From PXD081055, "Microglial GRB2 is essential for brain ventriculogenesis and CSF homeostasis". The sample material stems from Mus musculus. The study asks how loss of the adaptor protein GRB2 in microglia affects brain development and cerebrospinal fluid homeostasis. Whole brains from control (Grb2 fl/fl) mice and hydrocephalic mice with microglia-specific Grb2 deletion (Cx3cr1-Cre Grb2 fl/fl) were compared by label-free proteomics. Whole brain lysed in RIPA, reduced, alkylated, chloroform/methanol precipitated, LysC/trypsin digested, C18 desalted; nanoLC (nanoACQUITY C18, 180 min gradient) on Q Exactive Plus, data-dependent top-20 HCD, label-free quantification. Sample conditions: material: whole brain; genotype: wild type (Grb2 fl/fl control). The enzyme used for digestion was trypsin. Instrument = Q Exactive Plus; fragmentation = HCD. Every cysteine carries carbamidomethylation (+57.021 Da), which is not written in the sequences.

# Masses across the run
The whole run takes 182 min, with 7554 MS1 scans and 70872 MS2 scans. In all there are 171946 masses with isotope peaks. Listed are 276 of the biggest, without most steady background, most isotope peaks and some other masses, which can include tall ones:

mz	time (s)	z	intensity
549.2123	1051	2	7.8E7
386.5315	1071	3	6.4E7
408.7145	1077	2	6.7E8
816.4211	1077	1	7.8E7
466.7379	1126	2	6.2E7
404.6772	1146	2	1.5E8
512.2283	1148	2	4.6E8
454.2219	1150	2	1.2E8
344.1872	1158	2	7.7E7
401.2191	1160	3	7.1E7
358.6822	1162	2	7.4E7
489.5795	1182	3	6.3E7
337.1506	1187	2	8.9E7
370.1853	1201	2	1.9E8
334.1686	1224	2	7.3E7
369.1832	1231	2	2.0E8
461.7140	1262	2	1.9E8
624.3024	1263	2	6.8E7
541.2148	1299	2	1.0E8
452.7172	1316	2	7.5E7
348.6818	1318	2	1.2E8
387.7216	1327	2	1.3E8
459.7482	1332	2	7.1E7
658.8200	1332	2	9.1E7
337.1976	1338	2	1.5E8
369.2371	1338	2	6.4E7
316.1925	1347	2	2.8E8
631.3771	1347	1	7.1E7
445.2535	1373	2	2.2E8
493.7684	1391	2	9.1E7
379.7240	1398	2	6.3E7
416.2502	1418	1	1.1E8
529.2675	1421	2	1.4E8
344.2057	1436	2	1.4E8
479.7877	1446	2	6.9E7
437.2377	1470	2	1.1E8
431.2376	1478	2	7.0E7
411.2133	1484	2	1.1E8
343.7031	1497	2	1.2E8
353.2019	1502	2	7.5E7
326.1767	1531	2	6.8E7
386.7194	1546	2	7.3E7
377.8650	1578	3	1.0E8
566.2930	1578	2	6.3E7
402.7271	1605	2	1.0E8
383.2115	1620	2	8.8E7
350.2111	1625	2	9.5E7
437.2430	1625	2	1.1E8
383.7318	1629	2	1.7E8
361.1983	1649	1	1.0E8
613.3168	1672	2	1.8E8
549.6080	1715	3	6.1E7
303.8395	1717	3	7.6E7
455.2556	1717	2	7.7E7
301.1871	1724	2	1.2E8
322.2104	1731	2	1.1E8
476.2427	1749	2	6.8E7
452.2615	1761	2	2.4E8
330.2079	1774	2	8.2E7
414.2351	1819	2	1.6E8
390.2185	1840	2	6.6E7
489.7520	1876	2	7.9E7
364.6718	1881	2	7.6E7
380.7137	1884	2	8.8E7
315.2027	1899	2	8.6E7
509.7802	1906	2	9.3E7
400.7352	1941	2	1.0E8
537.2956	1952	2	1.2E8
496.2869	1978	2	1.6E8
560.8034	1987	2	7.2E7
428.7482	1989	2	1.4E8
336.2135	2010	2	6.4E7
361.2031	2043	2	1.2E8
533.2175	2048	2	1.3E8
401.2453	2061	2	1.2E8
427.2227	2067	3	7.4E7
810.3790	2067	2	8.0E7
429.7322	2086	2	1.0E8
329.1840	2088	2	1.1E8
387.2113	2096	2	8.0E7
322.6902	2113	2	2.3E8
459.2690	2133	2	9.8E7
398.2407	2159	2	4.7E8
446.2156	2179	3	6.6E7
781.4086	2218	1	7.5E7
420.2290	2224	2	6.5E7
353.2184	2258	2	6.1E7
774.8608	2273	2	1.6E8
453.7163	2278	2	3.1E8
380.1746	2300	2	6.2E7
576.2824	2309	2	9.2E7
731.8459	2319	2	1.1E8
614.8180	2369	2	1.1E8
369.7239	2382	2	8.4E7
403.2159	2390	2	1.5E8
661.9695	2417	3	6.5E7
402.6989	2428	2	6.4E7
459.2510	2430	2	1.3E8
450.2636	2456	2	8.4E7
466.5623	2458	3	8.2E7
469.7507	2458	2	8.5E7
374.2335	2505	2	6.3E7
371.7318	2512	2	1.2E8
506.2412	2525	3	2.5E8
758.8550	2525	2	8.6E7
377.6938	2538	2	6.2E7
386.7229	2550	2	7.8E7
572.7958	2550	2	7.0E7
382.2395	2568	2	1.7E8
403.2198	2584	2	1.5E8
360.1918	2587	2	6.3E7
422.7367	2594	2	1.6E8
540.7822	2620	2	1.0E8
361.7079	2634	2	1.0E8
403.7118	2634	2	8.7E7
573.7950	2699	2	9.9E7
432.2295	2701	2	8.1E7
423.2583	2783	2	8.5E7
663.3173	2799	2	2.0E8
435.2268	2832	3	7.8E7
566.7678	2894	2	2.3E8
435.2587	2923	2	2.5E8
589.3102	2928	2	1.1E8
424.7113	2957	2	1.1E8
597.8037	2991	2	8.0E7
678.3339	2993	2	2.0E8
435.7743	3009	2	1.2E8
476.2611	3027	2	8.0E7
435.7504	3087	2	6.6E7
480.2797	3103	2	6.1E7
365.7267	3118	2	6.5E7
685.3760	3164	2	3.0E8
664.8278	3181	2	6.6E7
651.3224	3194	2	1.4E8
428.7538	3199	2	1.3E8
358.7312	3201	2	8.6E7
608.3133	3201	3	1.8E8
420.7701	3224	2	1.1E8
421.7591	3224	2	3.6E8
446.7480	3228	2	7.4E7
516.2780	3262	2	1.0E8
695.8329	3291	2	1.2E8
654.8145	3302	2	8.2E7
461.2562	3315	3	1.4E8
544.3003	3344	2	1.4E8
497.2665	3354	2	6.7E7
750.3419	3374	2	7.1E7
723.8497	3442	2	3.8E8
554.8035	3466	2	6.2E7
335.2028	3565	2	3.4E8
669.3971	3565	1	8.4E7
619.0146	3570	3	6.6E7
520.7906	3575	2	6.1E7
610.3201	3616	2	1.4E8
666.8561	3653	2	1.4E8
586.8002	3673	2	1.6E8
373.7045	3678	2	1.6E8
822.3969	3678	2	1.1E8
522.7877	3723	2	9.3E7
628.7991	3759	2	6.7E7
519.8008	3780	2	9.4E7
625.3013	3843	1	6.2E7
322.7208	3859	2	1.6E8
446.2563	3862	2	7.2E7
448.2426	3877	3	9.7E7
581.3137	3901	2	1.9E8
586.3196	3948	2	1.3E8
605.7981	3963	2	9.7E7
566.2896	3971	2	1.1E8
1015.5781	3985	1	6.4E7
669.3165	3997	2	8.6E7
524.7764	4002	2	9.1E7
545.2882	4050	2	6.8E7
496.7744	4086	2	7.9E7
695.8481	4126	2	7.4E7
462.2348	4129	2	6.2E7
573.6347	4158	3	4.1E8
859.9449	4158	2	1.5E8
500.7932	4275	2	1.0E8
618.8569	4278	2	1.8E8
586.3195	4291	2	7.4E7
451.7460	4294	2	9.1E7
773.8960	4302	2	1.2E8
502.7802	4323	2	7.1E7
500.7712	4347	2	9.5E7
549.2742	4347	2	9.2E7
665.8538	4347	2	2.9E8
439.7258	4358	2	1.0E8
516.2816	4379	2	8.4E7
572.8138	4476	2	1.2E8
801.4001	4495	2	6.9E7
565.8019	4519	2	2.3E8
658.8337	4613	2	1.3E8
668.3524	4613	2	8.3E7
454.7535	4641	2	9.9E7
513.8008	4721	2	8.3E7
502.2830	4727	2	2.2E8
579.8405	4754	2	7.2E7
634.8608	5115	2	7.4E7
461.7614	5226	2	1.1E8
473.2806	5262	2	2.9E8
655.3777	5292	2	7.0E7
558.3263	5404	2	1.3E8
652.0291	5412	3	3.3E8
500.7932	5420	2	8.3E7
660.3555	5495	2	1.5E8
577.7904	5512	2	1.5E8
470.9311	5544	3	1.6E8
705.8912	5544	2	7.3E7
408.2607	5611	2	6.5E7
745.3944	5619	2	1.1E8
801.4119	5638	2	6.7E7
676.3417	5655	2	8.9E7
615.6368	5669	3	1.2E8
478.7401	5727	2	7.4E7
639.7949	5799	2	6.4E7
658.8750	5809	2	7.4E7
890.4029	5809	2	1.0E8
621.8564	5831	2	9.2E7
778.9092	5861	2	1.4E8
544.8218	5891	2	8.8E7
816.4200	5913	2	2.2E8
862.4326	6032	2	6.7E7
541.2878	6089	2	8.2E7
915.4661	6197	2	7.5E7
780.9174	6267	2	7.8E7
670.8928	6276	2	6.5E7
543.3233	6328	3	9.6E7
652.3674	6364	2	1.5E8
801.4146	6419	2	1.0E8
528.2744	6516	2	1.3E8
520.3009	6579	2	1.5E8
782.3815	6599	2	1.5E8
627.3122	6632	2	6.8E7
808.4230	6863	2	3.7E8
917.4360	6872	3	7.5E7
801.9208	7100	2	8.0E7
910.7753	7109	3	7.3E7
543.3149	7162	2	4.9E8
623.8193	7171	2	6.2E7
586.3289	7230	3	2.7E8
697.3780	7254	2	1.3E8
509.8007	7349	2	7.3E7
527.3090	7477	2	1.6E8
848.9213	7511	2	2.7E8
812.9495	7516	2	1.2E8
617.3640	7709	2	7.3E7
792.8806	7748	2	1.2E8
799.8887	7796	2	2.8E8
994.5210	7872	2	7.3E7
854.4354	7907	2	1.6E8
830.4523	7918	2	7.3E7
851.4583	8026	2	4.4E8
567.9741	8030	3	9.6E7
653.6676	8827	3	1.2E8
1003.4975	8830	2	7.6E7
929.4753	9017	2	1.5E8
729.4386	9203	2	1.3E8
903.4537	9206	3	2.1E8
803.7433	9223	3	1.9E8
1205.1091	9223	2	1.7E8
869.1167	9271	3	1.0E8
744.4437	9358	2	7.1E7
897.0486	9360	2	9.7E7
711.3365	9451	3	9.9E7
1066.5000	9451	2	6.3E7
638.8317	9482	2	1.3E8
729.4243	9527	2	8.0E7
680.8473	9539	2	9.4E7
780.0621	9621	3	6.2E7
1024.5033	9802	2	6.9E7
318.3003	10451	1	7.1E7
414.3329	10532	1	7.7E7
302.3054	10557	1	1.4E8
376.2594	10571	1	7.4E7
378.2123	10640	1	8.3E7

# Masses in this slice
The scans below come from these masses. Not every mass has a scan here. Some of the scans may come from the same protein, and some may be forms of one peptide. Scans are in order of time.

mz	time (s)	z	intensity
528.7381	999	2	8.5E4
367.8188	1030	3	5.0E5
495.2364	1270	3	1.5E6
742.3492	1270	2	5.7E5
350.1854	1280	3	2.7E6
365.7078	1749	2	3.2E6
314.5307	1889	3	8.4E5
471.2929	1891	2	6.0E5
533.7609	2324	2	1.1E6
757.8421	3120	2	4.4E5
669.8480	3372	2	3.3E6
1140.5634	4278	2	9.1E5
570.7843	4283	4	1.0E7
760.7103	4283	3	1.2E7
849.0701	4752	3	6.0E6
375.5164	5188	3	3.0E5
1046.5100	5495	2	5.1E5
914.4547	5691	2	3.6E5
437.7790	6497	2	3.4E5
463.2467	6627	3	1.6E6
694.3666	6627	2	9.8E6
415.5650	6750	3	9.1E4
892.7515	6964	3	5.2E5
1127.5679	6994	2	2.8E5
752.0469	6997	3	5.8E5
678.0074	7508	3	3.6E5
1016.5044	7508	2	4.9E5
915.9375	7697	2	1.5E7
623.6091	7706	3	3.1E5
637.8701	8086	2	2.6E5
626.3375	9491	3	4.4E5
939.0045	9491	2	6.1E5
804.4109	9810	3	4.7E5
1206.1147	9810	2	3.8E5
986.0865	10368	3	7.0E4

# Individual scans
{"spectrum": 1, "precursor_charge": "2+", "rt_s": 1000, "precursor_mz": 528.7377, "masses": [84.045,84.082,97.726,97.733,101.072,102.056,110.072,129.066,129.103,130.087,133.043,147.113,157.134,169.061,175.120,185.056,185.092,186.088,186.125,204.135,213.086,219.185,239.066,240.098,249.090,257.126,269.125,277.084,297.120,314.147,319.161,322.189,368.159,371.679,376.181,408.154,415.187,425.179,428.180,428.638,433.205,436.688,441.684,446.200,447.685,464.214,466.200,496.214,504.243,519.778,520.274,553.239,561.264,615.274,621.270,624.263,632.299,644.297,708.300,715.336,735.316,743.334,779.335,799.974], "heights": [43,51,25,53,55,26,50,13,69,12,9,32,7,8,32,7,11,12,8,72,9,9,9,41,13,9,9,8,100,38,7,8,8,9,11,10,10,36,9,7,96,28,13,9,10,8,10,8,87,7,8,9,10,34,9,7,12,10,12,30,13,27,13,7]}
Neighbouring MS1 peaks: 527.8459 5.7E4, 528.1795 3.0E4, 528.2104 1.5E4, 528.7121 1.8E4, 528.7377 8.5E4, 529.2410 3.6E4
Peak labels:
- a1, 84.05
- imm K-NH3, 84.08
- imm Q, 101.07
- internal AG, 129.07
- y1-H2O, 129.10
- y1-NH3, 130.09
- y1, 147.11
- b2, 169.06
- internal GQ, 186.09
- y2-H2O, 186.13
- y2, 204.14
- internal QQ, 257.13
- a3, 269.13
- b3, 297.12
- internal GQQ, 314.15
- y3, 319.16
- y8-H2O++, 371.68
- y4, 376.18
- b4-NH3, 408.15
- b4, 425.18
- y5, 433.21
- y10-H2O++, 464.21
- y6, 504.24
- b5, 553.24
- y7-NH3, 615.27
- y7, 632.30
- y8-NH3, 743.33
Likeliest peptide: [Gln->pyro-Glu]-QGQQQAGGDGK
Posterior probability: 0.99
Not ruled out: none

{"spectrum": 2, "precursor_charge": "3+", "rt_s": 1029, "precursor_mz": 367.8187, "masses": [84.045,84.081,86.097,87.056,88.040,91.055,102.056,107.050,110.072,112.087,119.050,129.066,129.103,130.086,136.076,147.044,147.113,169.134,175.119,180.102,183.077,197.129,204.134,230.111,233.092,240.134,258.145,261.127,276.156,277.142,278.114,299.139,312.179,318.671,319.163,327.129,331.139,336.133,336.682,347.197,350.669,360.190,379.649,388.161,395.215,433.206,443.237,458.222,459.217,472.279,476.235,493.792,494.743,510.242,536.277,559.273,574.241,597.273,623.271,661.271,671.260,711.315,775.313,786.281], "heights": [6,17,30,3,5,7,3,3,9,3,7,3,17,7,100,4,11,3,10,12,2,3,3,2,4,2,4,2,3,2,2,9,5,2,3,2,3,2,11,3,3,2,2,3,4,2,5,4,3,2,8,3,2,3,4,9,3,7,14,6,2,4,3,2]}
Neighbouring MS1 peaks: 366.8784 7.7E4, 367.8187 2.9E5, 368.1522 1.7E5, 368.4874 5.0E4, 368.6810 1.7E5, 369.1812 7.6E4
Peak labels:
- imm N, 87.06
- imm D, 88.04
- imm H, 110.07
- imm R-NH3, 112.09
- imm Y, 136.08
- y1, 175.12
- y3++, 230.11
- a2, 299.14
- y2, 312.18
- b2, 327.13
- y5++, 331.14
- y6-NH3++, 379.65
- y6++, 388.16
- y3-CH4SO, 395.22
- y3, 459.22
- y4-CH4SO, 510.24
- y4, 574.24
- y5-CH4SO, 597.27
- y5, 661.27
- y6-CH4SO, 711.32
- y6, 775.31
Likeliest peptide: YYNSDM[Oxidation]HR
Posterior probability: 0.99
Not ruled out: none

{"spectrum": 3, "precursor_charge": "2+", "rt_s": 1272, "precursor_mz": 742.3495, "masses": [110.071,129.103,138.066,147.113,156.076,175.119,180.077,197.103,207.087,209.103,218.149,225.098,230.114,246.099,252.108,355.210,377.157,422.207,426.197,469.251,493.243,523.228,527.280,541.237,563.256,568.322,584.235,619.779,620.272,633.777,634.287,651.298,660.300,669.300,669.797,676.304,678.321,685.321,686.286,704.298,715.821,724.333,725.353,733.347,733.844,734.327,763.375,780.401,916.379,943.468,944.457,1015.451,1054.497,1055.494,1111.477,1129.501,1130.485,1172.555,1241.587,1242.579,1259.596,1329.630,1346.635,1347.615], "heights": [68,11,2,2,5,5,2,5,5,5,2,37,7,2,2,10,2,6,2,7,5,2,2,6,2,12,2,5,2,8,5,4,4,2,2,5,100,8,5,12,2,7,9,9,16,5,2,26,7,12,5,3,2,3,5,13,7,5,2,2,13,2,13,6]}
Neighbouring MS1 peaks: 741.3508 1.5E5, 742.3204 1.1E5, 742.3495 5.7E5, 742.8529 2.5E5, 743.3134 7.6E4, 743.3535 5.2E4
Peak labels:
- imm H, 110.07
- y1-H2O, 129.10
- y1, 147.11
- a2, 197.10
- b2-H2O, 207.09
- internal HA, 209.10
- y2, 218.15
- b2, 225.10
- internal TQ, 230.11
- internal NH, 252.11
- y3, 355.21
- internal PDVN, 426.20
- y4, 469.25
- b5-H2O, 523.23
- b5, 541.24
- internal PDVNH, 563.26
- y5, 568.32
- b11++, 633.78
- b12-H2O++, 660.30
- b12++, 669.30
- b12++ isotope, 669.80
- a6, 676.30
- b6-H2O, 686.29
- b6, 704.30
- prec-H2O++, 733.35
- prec-NH3++, 733.84
- y7-NH3, 763.38
- y7, 780.40
- b8, 916.38
- y8, 943.47
- b9, 1015.45
- y9-NH3, 1054.50
- y9-NH3 isotope, 1055.49
- b10-H2O, 1111.48
- b10, 1129.50
- y10, 1172.56
- y11-H2O, 1241.59
- y11-NH3, 1242.58
- y11, 1259.60
- y12, 1346.64
Likeliest peptide: HSSTQYPDVNHAK
Posterior probability: 0.99
Not ruled out: none

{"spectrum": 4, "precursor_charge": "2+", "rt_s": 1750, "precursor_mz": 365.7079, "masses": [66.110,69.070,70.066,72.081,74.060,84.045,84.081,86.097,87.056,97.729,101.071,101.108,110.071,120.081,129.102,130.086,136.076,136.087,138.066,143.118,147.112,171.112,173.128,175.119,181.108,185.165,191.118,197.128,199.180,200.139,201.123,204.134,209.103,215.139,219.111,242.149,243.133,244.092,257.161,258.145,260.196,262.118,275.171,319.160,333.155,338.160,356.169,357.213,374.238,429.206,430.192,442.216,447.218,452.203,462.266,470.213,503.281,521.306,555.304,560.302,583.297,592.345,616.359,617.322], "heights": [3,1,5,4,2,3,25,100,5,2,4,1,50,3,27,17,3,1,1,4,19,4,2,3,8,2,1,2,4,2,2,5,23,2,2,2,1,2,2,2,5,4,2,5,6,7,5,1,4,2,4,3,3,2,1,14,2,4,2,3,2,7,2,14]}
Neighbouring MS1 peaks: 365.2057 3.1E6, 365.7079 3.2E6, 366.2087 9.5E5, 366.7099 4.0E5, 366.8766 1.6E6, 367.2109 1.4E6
Peak labels:
- imm Q-NH3, 84.05
- imm K-NH3, 84.08
- imm L/I, 86.10
- imm Q, 101.07
- imm K, 101.11
- y1-H2O, 129.10
- y1-NH3, 130.09
- a2, 143.12
- y1, 147.11
- b2, 171.11
- y2, 204.13
- y3, 319.16
- y4-H2O, 429.21
- y4-NH3, 430.19
- y4, 447.22
- y5, 560.30
- y6, 617.32
Likeliest peptide: LGLQDGK
Posterior probability: 0.99
Not ruled out: none

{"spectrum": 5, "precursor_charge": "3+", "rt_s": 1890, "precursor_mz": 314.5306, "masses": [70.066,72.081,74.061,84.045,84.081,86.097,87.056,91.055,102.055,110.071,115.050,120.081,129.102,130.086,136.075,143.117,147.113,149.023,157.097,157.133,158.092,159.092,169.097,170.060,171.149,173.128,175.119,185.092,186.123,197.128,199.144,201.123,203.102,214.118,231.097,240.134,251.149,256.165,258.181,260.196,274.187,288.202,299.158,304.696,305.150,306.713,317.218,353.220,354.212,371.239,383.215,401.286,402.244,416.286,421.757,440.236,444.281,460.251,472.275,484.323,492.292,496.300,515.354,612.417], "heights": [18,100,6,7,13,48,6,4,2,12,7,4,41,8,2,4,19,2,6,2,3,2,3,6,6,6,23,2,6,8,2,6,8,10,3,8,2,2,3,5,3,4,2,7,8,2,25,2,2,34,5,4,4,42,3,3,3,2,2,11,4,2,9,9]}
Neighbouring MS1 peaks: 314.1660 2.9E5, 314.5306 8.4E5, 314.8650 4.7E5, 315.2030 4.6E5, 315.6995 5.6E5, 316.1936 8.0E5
Peak labels:
- imm P, 70.07
- imm V, 72.08
- imm T, 74.06
- imm E-H2O, 84.05
- imm K-NH3, 84.08
- imm L/I, 86.10
- imm E, 102.06
- y1-NH3, 158.09
- a2, 173.13
- y1, 175.12
- y3++, 186.12
- internal PV, 197.13
- b2, 201.12
- internal TE-CO, 203.10
- internal TE, 231.10
- y2, 274.19
- y5++, 306.71
- y3-NH3, 354.21
- y3, 371.24
- y7++, 421.76
- internal TEKI, 472.28
- y4, 484.32
- y5, 612.42
Likeliest peptide: VTEKIPVR
Posterior probability: 0.99
Not ruled out: none

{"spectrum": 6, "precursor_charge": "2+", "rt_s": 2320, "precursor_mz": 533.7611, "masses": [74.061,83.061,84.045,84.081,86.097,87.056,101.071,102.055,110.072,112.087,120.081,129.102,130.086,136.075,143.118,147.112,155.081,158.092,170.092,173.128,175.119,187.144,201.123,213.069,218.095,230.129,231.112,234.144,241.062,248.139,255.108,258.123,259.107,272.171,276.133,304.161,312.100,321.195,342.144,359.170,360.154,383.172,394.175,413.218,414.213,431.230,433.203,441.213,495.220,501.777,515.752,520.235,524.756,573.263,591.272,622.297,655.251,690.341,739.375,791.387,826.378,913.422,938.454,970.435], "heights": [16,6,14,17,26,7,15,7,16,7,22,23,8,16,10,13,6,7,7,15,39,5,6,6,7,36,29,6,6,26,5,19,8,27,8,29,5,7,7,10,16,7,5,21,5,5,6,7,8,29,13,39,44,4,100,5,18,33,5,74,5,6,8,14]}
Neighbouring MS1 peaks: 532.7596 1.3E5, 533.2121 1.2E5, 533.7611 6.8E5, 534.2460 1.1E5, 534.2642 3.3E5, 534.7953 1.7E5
Peak labels:
- imm T, 74.06
- imm E-H2O, 84.05
- a1, 101.07
- imm E, 102.06
- imm R-NH3, 112.09
- imm F, 120.08
- y1-NH3, 158.09
- internal TV-CO, 173.13
- y1, 175.12
- internal TV, 201.12
- a2, 248.14
- b2-H2O, 258.12
- b2-NH3, 259.11
- b2, 276.13
- y2, 304.16
- b3-H2O, 359.17
- b3-NH3, 360.15
- y3, 433.20
- y4, 520.24
- prec-H2O++, 524.76
- y5-H2O, 573.26
- y5, 591.27
- y6, 690.34
- y7, 791.39
- y8, 938.45
Likeliest peptide: QFTVASEER
Posterior probability: 0.99
Not ruled out: none

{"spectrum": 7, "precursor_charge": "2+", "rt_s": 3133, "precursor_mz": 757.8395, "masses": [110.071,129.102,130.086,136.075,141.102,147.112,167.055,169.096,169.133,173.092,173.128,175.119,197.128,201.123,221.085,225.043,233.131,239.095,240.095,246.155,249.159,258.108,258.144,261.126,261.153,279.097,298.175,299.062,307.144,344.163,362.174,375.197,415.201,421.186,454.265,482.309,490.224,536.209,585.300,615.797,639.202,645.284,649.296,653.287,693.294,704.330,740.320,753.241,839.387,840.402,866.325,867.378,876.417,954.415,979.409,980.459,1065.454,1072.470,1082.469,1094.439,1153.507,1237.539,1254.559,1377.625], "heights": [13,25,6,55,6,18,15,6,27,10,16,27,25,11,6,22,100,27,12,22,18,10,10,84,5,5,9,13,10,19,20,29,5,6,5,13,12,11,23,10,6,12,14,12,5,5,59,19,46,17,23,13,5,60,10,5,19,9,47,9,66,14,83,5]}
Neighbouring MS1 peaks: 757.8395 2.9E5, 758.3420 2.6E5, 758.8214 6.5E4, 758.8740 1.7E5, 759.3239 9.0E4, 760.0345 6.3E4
Peak labels:
- imm Y, 136.08
- internal TA, 173.09
- y1, 175.12
- b2-CH4SO, 197.13
- a2, 233.13
- y2, 246.16
- b2, 261.13
- internal YD, 279.10
- b3-CH4SO, 298.18
- b3-H2O, 344.16
- b3, 362.17
- y3, 375.20
- b4-H2O, 415.20
- y4, 490.22
- y5, 653.29
- y6, 740.32
- y7, 839.39
- y8, 954.42
- y9-NH3, 1065.45
- y9, 1082.47
- y10, 1153.51
- y11-NH3, 1237.54
- y11, 1254.56
Likeliest peptide: M[Oxidation]LTAQDVSYDEAR
Posterior probability: 0.90
Not ruled out: none

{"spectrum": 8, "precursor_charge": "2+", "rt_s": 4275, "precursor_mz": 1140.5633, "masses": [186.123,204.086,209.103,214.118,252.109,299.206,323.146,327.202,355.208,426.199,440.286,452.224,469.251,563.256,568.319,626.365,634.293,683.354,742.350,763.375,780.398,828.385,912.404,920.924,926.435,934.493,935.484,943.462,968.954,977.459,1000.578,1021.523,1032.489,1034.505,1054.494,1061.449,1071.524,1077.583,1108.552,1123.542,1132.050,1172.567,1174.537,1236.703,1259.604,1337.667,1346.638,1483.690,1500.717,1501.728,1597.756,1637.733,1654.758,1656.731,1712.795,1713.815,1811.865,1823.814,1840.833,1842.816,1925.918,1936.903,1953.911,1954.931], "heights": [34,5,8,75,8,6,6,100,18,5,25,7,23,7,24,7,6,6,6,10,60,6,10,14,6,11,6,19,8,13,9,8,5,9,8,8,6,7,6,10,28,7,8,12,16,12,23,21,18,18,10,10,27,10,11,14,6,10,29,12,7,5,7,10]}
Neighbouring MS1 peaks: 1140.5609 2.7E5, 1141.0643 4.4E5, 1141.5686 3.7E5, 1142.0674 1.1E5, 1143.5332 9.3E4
Compared with scan 3, the neutral mass is about 796.43 Da heavier. Shared peaks include that scan's y3, y4, y5, y7, y8, y10, y11 and y12. Shifted by that mass: scan 3's b2 to 1021.52 (b9 here), b5 to 1337.67 (b12 here), b6 to 1500.72 (b13 here), b8 to 1712.80 (b15 here), b9 to 1811.87 (b16 here).
Peak labels:
- a2, 186.12
- internal HA, 209.10
- b2, 214.12
- internal NH, 252.11
- a3, 299.21
- internal NHA, 323.15
- b3, 327.20
- y3, 355.21
- internal PDVN, 426.20
- b4, 440.29
- y4-NH3, 452.22
- y4, 469.25
- internal PDVNH, 563.26
- y5, 568.32
- b5, 626.37
- internal PDVNHA, 634.29
- y6, 683.35
- y13++, 742.35
- y7-NH3, 763.38
- y7, 780.40
- y16-NH3++, 912.40
- y16++, 920.92
- y8-NH3, 926.44
- b8, 934.49
- y8, 943.46
- y17-NH3++, 968.95
- y17++, 977.46
- b9, 1021.52
- y9-NH3, 1054.49
- y9, 1071.52
- b10, 1108.55
- prec-NH3++, 1132.05
- y10, 1172.57
- y11, 1259.60
- b12, 1337.67
- y12, 1346.64
- y13, 1483.69
- b13, 1500.72
- b13 isotope, 1501.73
- b14, 1597.76
- y15-NH3, 1637.73
- y15, 1654.76
- b15, 1712.80
- b16, 1811.87
- y16-NH3, 1823.81
- y16, 1840.83
- b17, 1925.92
- y17-NH3, 1936.90
- y17, 1953.91
- y17 isotope, 1954.93
Likeliest peptide: NVIIWGNHSSTQYPDVNHAK
Posterior probability: 0.99
Not ruled out: none

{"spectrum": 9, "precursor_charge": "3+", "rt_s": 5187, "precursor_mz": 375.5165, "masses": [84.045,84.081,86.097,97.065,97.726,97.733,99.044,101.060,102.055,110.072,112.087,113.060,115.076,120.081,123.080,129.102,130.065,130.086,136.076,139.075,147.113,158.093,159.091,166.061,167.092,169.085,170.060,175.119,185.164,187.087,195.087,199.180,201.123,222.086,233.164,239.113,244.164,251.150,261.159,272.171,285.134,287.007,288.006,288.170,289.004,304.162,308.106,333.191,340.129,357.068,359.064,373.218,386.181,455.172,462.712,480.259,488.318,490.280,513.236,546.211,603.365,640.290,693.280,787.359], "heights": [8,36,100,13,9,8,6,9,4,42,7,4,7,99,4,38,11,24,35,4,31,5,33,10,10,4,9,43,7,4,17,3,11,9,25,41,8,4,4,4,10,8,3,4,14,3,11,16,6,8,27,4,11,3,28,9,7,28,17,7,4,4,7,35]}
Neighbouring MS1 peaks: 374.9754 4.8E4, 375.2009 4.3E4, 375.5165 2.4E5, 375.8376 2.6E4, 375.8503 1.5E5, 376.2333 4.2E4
Peak labels:
- imm K-NH3, 84.08
- imm H, 110.07
- imm F, 120.08
- y1-H2O, 129.10
- y1-NH3, 130.09
- y1, 147.11
- imm W, 159.09
- b2, 201.12
- y2, 333.19
- internal THF, 386.18
- internal FCF, 455.17
- y6++, 462.71
- y3, 480.26
- y7++, 513.24
- internal THFC, 546.21
- y4, 640.29
- y5, 787.36
Likeliest peptide: VTHFCFWK
Posterior probability: 0.99
Not ruled out: none

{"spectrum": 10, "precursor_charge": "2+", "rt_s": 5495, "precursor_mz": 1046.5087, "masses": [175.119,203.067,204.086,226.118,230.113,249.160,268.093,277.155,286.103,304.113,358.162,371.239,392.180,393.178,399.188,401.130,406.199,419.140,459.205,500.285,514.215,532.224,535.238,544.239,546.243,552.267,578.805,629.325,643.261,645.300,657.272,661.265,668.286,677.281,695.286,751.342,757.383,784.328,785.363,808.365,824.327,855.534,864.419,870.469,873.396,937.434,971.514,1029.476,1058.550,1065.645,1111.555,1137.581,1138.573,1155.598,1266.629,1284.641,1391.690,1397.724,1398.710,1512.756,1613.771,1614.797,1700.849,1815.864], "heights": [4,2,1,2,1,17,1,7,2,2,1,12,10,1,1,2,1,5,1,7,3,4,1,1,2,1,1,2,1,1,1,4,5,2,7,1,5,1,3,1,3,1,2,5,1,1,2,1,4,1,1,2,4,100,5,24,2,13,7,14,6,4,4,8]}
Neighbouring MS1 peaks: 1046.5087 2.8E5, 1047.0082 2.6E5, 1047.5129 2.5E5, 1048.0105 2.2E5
Peak labels:
- y1, 175.12
- internal DS, 203.07
- a2, 249.16
- b2, 277.16
- internal DST-H2O, 286.10
- internal DST, 304.11
- internal DLE, 358.16
- y3, 371.24
- b3, 392.18
- internal DSTD, 419.14
- internal TDLE, 459.21
- y4, 500.29
- y5, 629.33
- b6-H2O, 677.28
- b6, 695.29
- y6, 757.38
- b7, 808.37
- y7, 870.47
- y8, 971.51
- y9, 1058.55
- y10-H2O, 1137.58
- y10-NH3, 1138.57
- y10, 1155.60
- y11-H2O, 1266.63
- y11, 1284.64
- y12, 1397.72
- y13, 1512.76
- y15, 1700.85
- y16, 1815.86
Likeliest peptide: YIDSTDLEPSTLQEEPVR
Posterior probability: 0.99
Not ruled out: none

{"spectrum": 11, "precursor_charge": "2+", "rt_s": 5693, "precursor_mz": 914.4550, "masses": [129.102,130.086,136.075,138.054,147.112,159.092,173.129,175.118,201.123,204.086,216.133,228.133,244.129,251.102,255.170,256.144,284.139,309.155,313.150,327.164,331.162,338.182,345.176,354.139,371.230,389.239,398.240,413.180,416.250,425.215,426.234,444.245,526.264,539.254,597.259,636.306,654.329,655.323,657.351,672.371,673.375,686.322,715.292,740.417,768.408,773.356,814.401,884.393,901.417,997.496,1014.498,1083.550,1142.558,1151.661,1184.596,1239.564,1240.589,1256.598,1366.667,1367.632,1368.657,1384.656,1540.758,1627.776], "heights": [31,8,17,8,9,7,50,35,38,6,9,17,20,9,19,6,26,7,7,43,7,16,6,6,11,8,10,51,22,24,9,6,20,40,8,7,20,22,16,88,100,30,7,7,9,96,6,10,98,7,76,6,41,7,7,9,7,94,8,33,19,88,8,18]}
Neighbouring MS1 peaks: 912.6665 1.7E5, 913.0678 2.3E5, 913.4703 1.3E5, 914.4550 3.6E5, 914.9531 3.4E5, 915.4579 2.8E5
Peak labels:
- imm Y, 136.08
- a2, 173.13
- y1, 175.12
- b2, 201.12
- internal VQ, 228.13
- internal SGV, 244.13
- internal SY, 251.10
- b4-H2O, 327.16
- y2, 338.18
- b4, 345.18
- a5, 416.25
- y3, 425.22
- b5-H2O, 426.23
- b5, 444.25
- y4, 539.25
- y5, 686.32
- y6, 773.36
- b8, 814.40
- y7-NH3, 884.39
- y7, 901.42
- y8, 1014.50
- y10-NH3, 1239.56
- y10, 1256.60
- y11-NH3, 1367.63
- y11, 1384.66
- y13, 1540.76
- y14, 1627.78
Likeliest peptide: SLSGVQNQLQSFNSYR
Posterior probability: 0.99
Not ruled out: none

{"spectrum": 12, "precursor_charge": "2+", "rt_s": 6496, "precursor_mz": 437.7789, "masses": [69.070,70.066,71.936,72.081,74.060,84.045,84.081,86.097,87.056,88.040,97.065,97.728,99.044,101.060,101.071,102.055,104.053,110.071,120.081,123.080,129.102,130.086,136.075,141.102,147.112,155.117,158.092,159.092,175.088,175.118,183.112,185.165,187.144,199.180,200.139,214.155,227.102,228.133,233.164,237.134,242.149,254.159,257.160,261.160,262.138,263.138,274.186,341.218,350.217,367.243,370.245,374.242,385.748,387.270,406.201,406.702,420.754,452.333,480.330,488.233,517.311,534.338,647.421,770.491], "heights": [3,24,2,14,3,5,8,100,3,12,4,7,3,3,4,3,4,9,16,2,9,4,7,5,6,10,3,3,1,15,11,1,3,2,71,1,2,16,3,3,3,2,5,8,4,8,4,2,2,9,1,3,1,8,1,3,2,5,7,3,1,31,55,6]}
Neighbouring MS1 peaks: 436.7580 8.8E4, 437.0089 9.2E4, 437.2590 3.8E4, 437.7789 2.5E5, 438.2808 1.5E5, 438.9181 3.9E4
Peak labels:
- imm V, 72.08
- imm L/I, 86.10
- a1, 87.06
- imm F, 120.08
- y1-NH3, 158.09
- y1, 175.12
- a2, 200.14
- b2, 228.13
- internal IF-CO, 233.16
- y2-NH3, 257.16
- internal IF, 261.16
- y2, 274.19
- b3, 341.22
- y3-NH3, 370.25
- internal IIF, 374.24
- y3, 387.27
- y4-NH3, 517.31
- y4, 534.34
- y5, 647.42
Likeliest peptide: NIIFLVR
Posterior probability: 0.98
Not ruled out: none

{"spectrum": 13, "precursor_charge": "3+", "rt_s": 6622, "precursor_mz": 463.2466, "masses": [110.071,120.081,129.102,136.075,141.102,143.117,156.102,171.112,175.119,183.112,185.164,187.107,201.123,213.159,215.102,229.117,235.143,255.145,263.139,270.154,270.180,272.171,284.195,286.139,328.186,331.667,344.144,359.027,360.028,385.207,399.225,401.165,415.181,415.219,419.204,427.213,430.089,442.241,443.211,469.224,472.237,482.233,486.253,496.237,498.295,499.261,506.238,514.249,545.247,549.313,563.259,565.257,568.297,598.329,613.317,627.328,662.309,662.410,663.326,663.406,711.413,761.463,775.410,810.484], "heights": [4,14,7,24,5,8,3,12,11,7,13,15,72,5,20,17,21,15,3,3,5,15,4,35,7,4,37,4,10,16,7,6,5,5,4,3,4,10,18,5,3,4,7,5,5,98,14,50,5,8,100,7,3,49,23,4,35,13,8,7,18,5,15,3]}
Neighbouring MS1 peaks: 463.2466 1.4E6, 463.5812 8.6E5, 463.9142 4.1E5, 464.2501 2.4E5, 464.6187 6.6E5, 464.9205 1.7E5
Peak labels:
- internal VA-CO, 143.12
- internal VA, 171.11
- y1, 175.12
- internal VL-CO, 185.16
- internal DV-CO, 187.11
- a2, 201.12
- internal VL, 213.16
- internal DV, 215.10
- b2, 229.12
- y2-NH3, 255.15
- internal VAV, 270.18
- y2, 272.17
- internal AVL, 284.20
- internal DVA, 286.14
- internal LDV, 328.19
- y6++, 331.67
- b3, 344.14
- internal DVAV, 385.21
- internal LDVA, 399.23
- a4, 415.22
- y3, 419.20
- y4-CH4SO, 442.24
- b4, 443.21
- a5, 486.25
- b5-H2O, 496.24
- y5-CH4SO, 499.26
- y4, 506.24
- b5, 514.25
- y5-H2O, 545.25
- y5, 563.26
- y6-CH4SO, 598.33
- b6, 613.32
- y7-CH4SO, 711.41
- y7, 775.41
- y8-CH4SO, 810.48
Likeliest peptide: DLDVAVLVGSM[Oxidation]PR
Posterior probability: 0.99
Not ruled out: none

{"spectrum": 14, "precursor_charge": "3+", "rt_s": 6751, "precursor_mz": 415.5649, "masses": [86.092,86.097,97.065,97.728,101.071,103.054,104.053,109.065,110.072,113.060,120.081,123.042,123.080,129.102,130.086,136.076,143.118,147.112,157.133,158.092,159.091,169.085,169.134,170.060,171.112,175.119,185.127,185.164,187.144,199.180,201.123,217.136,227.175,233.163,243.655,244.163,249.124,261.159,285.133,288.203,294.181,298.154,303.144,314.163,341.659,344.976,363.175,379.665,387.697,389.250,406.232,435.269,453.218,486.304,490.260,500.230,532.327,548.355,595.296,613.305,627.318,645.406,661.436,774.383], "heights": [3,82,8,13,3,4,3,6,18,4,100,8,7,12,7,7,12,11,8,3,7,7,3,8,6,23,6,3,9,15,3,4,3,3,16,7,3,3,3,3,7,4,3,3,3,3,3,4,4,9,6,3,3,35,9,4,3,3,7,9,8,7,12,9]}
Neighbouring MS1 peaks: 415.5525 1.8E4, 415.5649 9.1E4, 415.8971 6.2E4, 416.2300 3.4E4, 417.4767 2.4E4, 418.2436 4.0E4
Peak labels:
- imm L/I, 86.10
- imm M, 104.05
- imm H, 110.07
- imm F, 120.08
- y1-NH3, 158.09
- y1, 175.12
- a2, 199.18
- internal SL, 201.12
- b2, 227.18
- internal FH, 285.13
- y5++, 314.16
- y6++, 387.70
- y7++, 453.22
- y4, 490.26
- y5, 627.32
- y6, 774.38
Likeliest peptide: LLLMFHSLDR
Posterior probability: 0.99
Not ruled out: none

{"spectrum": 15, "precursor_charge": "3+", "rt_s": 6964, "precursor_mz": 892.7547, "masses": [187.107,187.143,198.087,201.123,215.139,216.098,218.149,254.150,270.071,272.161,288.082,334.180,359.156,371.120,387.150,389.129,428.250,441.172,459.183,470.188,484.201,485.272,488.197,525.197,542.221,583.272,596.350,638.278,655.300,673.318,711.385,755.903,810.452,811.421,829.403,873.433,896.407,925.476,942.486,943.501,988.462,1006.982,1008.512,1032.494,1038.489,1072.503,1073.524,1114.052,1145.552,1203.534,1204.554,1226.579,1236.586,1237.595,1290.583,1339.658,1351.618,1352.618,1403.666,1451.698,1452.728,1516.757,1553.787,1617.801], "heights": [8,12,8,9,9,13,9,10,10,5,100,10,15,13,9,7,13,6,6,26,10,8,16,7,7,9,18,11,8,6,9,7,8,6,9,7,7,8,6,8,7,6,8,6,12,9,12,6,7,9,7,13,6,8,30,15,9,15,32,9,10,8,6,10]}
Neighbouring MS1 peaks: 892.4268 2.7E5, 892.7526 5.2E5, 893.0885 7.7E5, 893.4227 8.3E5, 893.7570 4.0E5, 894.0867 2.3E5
Peak labels:
- internal TI-CO, 187.14
- internal TN-H2O, 198.09
- y2-NH3, 201.12
- internal TI, 215.14
- internal TN, 216.10
- y2, 218.15
- b3-H2O, 270.07
- b3, 288.08
- a4, 359.16
- b4, 387.15
- b5-H2O, 470.19
- b5, 488.20
- b6-H2O, 583.27
- y5, 596.35
- y6, 711.39
- y7, 810.45
- y16++, 873.43
- y8, 925.48
- y9-CH4SO, 1008.51
- y19++, 1038.49
- y9, 1072.50
- y21++, 1145.55
- y10, 1203.53
- y11-CH4SO, 1226.58
- y11, 1290.58
- y12-CH4SO, 1339.66
- y12, 1403.67
- y13, 1516.76
- y14-CH4SO, 1553.79
- y14, 1617.80
Likeliest peptide: DGDVTITNDGATILSMM[Oxidation]DVDHQIAK
Posterior probability: 0.95
Not ruled out: DGDVTITNDGATILSM[Oxidation]MDVDHQIAK (prob. 0.05)
The site of the modification is ambiguous.

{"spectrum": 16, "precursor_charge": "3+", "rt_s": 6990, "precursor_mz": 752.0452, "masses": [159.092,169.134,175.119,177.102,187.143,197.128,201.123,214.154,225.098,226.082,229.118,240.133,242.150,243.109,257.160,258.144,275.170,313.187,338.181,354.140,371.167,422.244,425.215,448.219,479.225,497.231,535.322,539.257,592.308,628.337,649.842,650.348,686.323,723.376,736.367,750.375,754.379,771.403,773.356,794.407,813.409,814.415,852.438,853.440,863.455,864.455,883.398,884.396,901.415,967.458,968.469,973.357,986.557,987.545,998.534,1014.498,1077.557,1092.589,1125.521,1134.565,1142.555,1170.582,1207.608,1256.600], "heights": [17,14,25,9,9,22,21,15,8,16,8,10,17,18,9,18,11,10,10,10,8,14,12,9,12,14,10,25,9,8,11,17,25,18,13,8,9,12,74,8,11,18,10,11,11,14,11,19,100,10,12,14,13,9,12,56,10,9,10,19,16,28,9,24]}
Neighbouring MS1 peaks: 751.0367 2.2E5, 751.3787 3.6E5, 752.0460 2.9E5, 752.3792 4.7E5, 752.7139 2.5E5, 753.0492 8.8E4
Compared with scan 11, the neutral mass is about 426.22 Da heavier. Shared peaks include scan 11's y2, y3, y4, y5, y6, y7, y8 and y10. Shifted by that mass: that scan's b4 to 771.40 (b8 here).
Peak labels:
- y1, 175.12
- internal SL, 201.12
- a2, 214.15
- internal LSG-H2O, 240.13
- b2, 242.15
- internal QN, 243.11
- internal LSG, 258.14
- b3, 313.19
- y2, 338.18
- internal QNQ, 371.17
- y3, 425.22
- b5-NH3, 497.23
- y4, 539.26
- y5, 686.32
- b8-NH3, 754.38
- b8, 771.40
- y6, 773.36
- b9-NH3, 853.44
- y7-H2O, 883.40
- y7-NH3, 884.40
- y7, 901.42
- b10, 998.53
- y8, 1014.50
- y9-NH3, 1125.52
- y9, 1142.56
- y10, 1256.60
Likeliest peptide: QLANSLSGVQNQLQSFNSYR
Posterior probability: 0.99
Not ruled out: none

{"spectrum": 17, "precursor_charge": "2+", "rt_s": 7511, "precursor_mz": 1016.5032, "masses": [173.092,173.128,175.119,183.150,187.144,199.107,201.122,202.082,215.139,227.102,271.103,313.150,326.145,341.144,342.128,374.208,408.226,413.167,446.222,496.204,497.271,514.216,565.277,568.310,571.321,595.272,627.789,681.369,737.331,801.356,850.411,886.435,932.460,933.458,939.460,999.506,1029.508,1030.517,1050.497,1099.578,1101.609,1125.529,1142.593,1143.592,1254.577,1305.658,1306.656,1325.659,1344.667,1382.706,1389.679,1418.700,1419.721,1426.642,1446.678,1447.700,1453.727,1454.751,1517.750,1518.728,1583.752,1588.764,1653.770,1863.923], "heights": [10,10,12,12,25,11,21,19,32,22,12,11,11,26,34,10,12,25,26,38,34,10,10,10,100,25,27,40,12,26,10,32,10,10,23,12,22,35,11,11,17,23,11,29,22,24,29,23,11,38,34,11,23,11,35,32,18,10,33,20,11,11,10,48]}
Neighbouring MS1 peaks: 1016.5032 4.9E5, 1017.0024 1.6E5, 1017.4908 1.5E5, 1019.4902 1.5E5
Peak labels:
- a2, 187.14
- b2, 215.14
- b6-H2O, 497.27
- b7-H2O, 568.31
- y5, 737.33
- y6, 850.41
- y8, 1050.50
- y9-CH4SO, 1099.58
- y12-CH4SO, 1382.71
- y11, 1389.68
- y12, 1446.68
- y13-CH4SO, 1453.73
- y13, 1517.75
- y14, 1588.76
Likeliest peptide: TLGTAAAGPELAELQEM[Oxidation]WK
Posterior probability: 0.90
Not ruled out: none
Further peaks fit a co-eluting peptide: SLPAGDALYLSFNPPQPSR/2 at m/z 1015.52, with y1 175.12, b2 201.12, y6 681.37, y9 1029.51, y10 1142.59, y11 1305.66

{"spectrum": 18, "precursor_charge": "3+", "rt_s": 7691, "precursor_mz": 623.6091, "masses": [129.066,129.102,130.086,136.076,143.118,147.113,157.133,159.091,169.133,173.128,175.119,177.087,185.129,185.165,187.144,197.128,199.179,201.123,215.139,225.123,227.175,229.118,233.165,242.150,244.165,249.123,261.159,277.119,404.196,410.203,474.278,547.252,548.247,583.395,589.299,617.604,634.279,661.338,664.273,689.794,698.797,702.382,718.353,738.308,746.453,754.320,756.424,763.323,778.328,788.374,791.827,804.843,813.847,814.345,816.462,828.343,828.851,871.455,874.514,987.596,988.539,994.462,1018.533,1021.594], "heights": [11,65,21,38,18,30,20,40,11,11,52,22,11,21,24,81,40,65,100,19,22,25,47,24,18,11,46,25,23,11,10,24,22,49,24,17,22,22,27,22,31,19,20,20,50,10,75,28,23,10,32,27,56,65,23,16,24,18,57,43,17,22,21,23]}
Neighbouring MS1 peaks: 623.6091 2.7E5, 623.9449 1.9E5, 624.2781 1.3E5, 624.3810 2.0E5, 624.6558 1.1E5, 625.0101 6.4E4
Peak labels:
- y2, 177.09
- a2, 215.14
- b2-H2O, 225.12
- prec-H2O+++, 617.60
- y11++, 634.28
- b11-H2O++, 664.27
- y12-H2O++, 689.79
- y12++, 698.80
- b12-NH3++, 738.31
- y13-H2O++, 754.32
- y13++, 763.32
- y14-H2O++, 804.84
- y14++, 813.85
- y14++ isotope, 814.35
Likeliest peptide: ELTEEKETAFEFLSSA with a calcium ion in place of two protons (+37.947 Da); the site is not settled
Posterior probability: 0.40
Not ruled out: none

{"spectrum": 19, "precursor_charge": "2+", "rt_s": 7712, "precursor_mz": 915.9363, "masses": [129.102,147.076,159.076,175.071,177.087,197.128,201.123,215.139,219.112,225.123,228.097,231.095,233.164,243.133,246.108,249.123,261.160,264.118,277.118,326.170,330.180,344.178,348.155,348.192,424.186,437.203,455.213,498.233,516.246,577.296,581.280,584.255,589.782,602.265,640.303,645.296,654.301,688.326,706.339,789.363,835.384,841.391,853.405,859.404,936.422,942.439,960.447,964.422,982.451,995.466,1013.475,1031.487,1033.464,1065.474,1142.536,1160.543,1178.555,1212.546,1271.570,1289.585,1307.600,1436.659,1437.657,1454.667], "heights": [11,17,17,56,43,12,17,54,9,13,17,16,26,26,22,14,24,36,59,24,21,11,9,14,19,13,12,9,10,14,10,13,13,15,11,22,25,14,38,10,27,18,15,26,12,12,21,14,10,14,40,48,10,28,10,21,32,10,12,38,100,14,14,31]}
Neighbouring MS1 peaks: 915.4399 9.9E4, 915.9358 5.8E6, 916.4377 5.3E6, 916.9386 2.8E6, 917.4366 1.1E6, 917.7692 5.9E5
Peak labels:
- internal SS-CO, 147.08
- y2-H2O, 159.08
- internal SS, 175.07
- y2, 177.09
- internal LS, 201.12
- a2, 215.14
- internal AF, 219.11
- b2-H2O, 225.12
- internal TE, 231.10
- internal FL-CO, 233.16
- b2, 243.13
- y3-H2O, 246.11
- internal FE-CO, 249.12
- internal FL, 261.16
- y3, 264.12
- internal FE, 277.12
- b3-H2O, 326.17
- internal FLS-H2O, 330.18
- b3, 344.18
- internal AFE, 348.16
- internal FLS, 348.19
- internal FEF, 424.19
- b4-H2O, 455.21
- b9++, 516.25
- b5-H2O, 584.26
- b10++, 589.78
- b5, 602.27
- b11-H2O++, 645.30
- b11++, 654.30
- b7-H2O, 841.39
- y8-H2O, 853.41
- b7, 859.40
- b8-H2O, 942.44
- b8, 960.45
- b9-H2O, 1013.48
- b9, 1031.49
- b10-H2O, 1160.54
- b10, 1178.56
- b11-H2O, 1289.59
- b11, 1307.60
- b12-H2O, 1436.66
- b12-H2O isotope, 1437.66
- b12, 1454.67
Likeliest peptide: ELTEEKETAFEFLSSA
Posterior probability: 0.99
Not ruled out: none

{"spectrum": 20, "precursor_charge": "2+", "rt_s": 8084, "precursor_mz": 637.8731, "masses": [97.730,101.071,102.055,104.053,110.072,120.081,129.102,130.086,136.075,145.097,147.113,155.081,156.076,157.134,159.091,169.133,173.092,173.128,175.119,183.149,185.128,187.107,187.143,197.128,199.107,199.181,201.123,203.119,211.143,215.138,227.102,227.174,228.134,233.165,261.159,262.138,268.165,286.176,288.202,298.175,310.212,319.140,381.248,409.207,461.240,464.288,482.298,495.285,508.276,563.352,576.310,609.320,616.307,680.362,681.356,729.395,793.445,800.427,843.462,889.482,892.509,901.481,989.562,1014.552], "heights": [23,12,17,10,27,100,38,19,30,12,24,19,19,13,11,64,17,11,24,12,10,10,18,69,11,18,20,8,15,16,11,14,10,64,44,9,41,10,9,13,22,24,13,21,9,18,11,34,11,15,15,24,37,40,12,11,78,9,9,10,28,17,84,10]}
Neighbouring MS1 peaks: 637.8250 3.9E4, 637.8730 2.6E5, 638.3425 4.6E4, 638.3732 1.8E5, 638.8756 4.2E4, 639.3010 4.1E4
Peak labels:
- imm F, 120.08
- y1-H2O, 129.10
- y1-NH3, 130.09
- a2, 145.10
- y1, 147.11
- b2-H2O, 155.08
- internal IA-CO, 157.13
- internal PV-CO, 169.13
- b2, 173.09
- internal TV-CO, 173.13
- internal LP-CO, 183.15
- internal IA, 185.13
- internal TL-CO, 187.14
- internal PV, 197.13
- internal TV, 201.12
- internal LP, 211.14
- internal TL, 215.14
- y2, 262.14
- b3-H2O, 268.17
- b3, 286.18
- internal LPV, 310.21
- internal PVIA, 381.25
- y3, 409.21
- b5-H2O, 464.29
- b5, 482.30
- y9++, 495.29
- y4, 508.28
- y5, 609.32
- y6, 680.36
- y7, 793.45
- y8, 892.51
- y9, 989.56
Likeliest peptide: ATLPVIATVFDK
Posterior probability: 0.99
Not ruled out: none

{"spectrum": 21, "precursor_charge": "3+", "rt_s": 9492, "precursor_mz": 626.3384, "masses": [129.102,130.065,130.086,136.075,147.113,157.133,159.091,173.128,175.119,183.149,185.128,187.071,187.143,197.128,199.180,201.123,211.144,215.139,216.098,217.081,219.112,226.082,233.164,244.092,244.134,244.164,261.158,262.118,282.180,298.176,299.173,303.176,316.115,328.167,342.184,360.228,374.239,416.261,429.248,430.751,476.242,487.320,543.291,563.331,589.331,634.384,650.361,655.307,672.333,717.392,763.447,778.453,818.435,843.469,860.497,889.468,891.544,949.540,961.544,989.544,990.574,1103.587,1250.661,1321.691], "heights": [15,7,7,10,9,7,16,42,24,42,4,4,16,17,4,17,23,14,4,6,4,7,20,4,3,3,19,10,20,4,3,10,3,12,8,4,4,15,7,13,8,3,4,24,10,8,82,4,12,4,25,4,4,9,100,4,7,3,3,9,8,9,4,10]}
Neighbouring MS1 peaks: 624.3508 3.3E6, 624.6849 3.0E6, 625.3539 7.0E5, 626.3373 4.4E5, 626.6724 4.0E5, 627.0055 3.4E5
Peak labels:
- internal IA-CO, 157.13
- internal LS-CO, 173.13
- y1, 175.12
- internal PI-CO, 183.15
- internal IA, 185.13
- a2, 187.14
- b2-H2O, 197.13
- internal LS, 201.12
- internal PI, 211.14
- b2, 215.14
- internal NE-CO, 216.10
- internal AF, 219.11
- internal NE-H2O, 226.08
- internal FL-CO, 233.16
- internal NE, 244.09
- internal FL, 261.16
- internal FN, 262.12
- internal PIA, 282.18
- internal PLS, 298.18
- y2, 303.18
- b3-H2O, 328.17
- internal MPI, 342.18
- y3, 416.26
- internal PIAF, 429.25
- y7++, 430.75
- y9-H2O++, 543.29
- y4, 563.33
- y5, 650.36
- internal PIAFNE, 672.33
- y6, 763.45
- y7-NH3, 843.47
- y7, 860.50
- y8, 989.54
- y9, 1103.59
- y10, 1250.66
- y11, 1321.69
Likeliest peptide: ITMPIAFNEPLSFLQR
Posterior probability: 0.99
Not ruled out: none

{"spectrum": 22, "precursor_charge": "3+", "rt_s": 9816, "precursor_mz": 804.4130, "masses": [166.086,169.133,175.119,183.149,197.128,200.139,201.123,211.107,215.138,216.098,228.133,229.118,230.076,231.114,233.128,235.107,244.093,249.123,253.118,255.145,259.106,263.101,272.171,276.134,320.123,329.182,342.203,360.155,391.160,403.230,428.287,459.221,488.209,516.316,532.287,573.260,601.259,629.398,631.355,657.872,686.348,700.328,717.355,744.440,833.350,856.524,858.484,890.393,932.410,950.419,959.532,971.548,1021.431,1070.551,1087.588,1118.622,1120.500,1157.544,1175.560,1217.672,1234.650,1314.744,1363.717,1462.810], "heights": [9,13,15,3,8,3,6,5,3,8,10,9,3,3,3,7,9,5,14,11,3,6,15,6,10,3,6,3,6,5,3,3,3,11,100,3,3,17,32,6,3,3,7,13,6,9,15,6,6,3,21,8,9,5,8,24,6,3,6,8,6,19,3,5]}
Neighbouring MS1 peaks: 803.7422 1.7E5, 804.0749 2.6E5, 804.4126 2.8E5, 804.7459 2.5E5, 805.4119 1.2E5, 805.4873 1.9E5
Peak labels:
- y1, 175.12
- a2, 249.12
- b2-H2O, 259.11
- internal LLD, 342.20
- b3-H2O, 360.16
- y3, 403.23
- internal PVFD, 459.22
- y4, 516.32
- y5, 629.40
- y11++, 657.87
- internal PVFDNL, 686.35
- b8-H2O, 833.35
- y7, 856.52
- b9-H2O, 932.41
- b9, 950.42
- y8, 971.55
- y9, 1118.62
- y10, 1217.67
- y11, 1314.74
Likeliest peptide: EFTGSQNSVFPVFDNLLLLDR
Posterior probability: 0.99
Not ruled out: none
Further peaks fit a co-eluting peptide: FDGALNVDLTEFQTNLVPYPR/3 at m/z 803.74, with b2 263.10, y2 272.17, b3 320.12, b4 391.16, y4 532.29, y5 631.36, b7 717.36, y6 744.44, y7 858.48, y8 959.53, y9 1087.59, b11 1175.56, y10 1234.65

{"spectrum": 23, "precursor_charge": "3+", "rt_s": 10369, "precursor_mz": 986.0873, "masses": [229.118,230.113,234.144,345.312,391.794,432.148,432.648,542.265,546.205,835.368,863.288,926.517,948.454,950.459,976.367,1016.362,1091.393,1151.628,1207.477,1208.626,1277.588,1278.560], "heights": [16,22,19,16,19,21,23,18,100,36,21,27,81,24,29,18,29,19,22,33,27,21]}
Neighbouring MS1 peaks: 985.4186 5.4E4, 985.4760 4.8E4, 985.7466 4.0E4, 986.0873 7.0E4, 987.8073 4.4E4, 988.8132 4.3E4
Peak labels: none
Likeliest peptide: no confident match

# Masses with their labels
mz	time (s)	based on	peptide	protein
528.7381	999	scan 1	[Gln->pyro-Glu]-QGQQQAGGDGK	Hnrnpu
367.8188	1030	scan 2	YYNSDM[Oxidation]HR	Srm
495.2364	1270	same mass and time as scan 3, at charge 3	HSSTQYPDVNHAK	Mdh1
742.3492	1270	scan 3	HSSTQYPDVNHAK	Mdh1
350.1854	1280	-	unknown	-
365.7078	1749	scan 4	LGLQDGK	Sptbn2
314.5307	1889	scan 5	VTEKIPVR	Hnrnpu
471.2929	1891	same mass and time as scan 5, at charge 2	VTEKIPVR	Hnrnpu
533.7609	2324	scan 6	QFTVASEER	Sestd1
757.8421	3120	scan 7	M[Oxidation]LTAQDVSYDEAR	Sptbn2
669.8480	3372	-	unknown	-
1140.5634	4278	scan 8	NVIIWGNHSSTQYPDVNHAK	Mdh1
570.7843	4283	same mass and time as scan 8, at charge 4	NVIIWGNHSSTQYPDVNHAK	Mdh1
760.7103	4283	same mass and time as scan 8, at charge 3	NVIIWGNHSSTQYPDVNHAK	Mdh1
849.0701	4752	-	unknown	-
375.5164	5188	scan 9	VTHFCFWK	Sestd1
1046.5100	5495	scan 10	YIDSTDLEPSTLQEEPVR	Ctps1
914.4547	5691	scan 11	SLSGVQNQLQSFNSYR	Sptbn2
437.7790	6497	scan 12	NIIFLVR	Vps33a
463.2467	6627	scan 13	DLDVAVLVGSM[Oxidation]PR	Mdh1
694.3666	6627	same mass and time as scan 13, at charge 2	DLDVAVLVGSM[Oxidation]PR	Mdh1
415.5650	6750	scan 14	LLLMFHSLDR	Slc25a23
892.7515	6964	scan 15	DGDVTITNDGATILSMM[Oxidation]DVDHQIAK (site uncertain)	Cct5
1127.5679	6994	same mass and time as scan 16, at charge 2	QLANSLSGVQNQLQSFNSYR	Sptbn2
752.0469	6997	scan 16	QLANSLSGVQNQLQSFNSYR	Sptbn2
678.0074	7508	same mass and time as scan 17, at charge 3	TLGTAAAGPELAELQEM[Oxidation]WK	Sptbn2
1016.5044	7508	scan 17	TLGTAAAGPELAELQEM[Oxidation]WK	Sptbn2
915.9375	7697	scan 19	ELTEEKETAFEFLSSA	Mdh1
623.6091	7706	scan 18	ELTEEKETAFEFLSSA, carrying a calcium ion in place of two protons (+37.947 Da) at an undetermined site (only a guess)	Mdh1, if the peptide is right
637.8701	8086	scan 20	ATLPVIATVFDK	Rmc1
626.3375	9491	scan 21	ITMPIAFNEPLSFLQR	Osbpl2
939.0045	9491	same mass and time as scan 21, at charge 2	ITMPIAFNEPLSFLQR	Osbpl2
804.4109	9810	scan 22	EFTGSQNSVFPVFDNLLLLDR	Vps33a
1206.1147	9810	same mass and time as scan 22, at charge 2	EFTGSQNSVFPVFDNLLLLDR	Vps33a
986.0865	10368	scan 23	unknown	-

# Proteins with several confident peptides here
- Scans 1 and 5: 2 peptides of Heterogeneous nuclear ribonucleoprotein U (Hnrnpu, Q8VEK3). These scans cover residues 200-210 and 316-323 of its 800 residues.
- Scans 3, 8, 13 and 19: 4 peptides of Malate dehydrogenase, cytoplasmic (Mdh1, P14152). These scans cover residues 80-92, 180-199 and 319-334 of its 334 residues. Scan 18 may belong here too.
- Scans 4, 7, 11, 16 and 17: 5 peptides of Spectrin beta chain (Sptbn2, Q68FG2). These scans cover residues 332-351, 1298-1310, 1553-1571 and 2298-2304 of its 2388 residues.
- Scans 6 and 9: 2 peptides of SEC14 domain and spectrin repeat-containing protein 1 (Sestd1, Q80UK0). These scans cover residues 108-115 and 589-597 of its 696 residues.
- Scans 12 and 22: 2 peptides of Vacuolar protein sorting-associated protein 33A (Vps33a, Q9D2N9). These scans cover residues 78-84 and 212-232 of its 598 residues.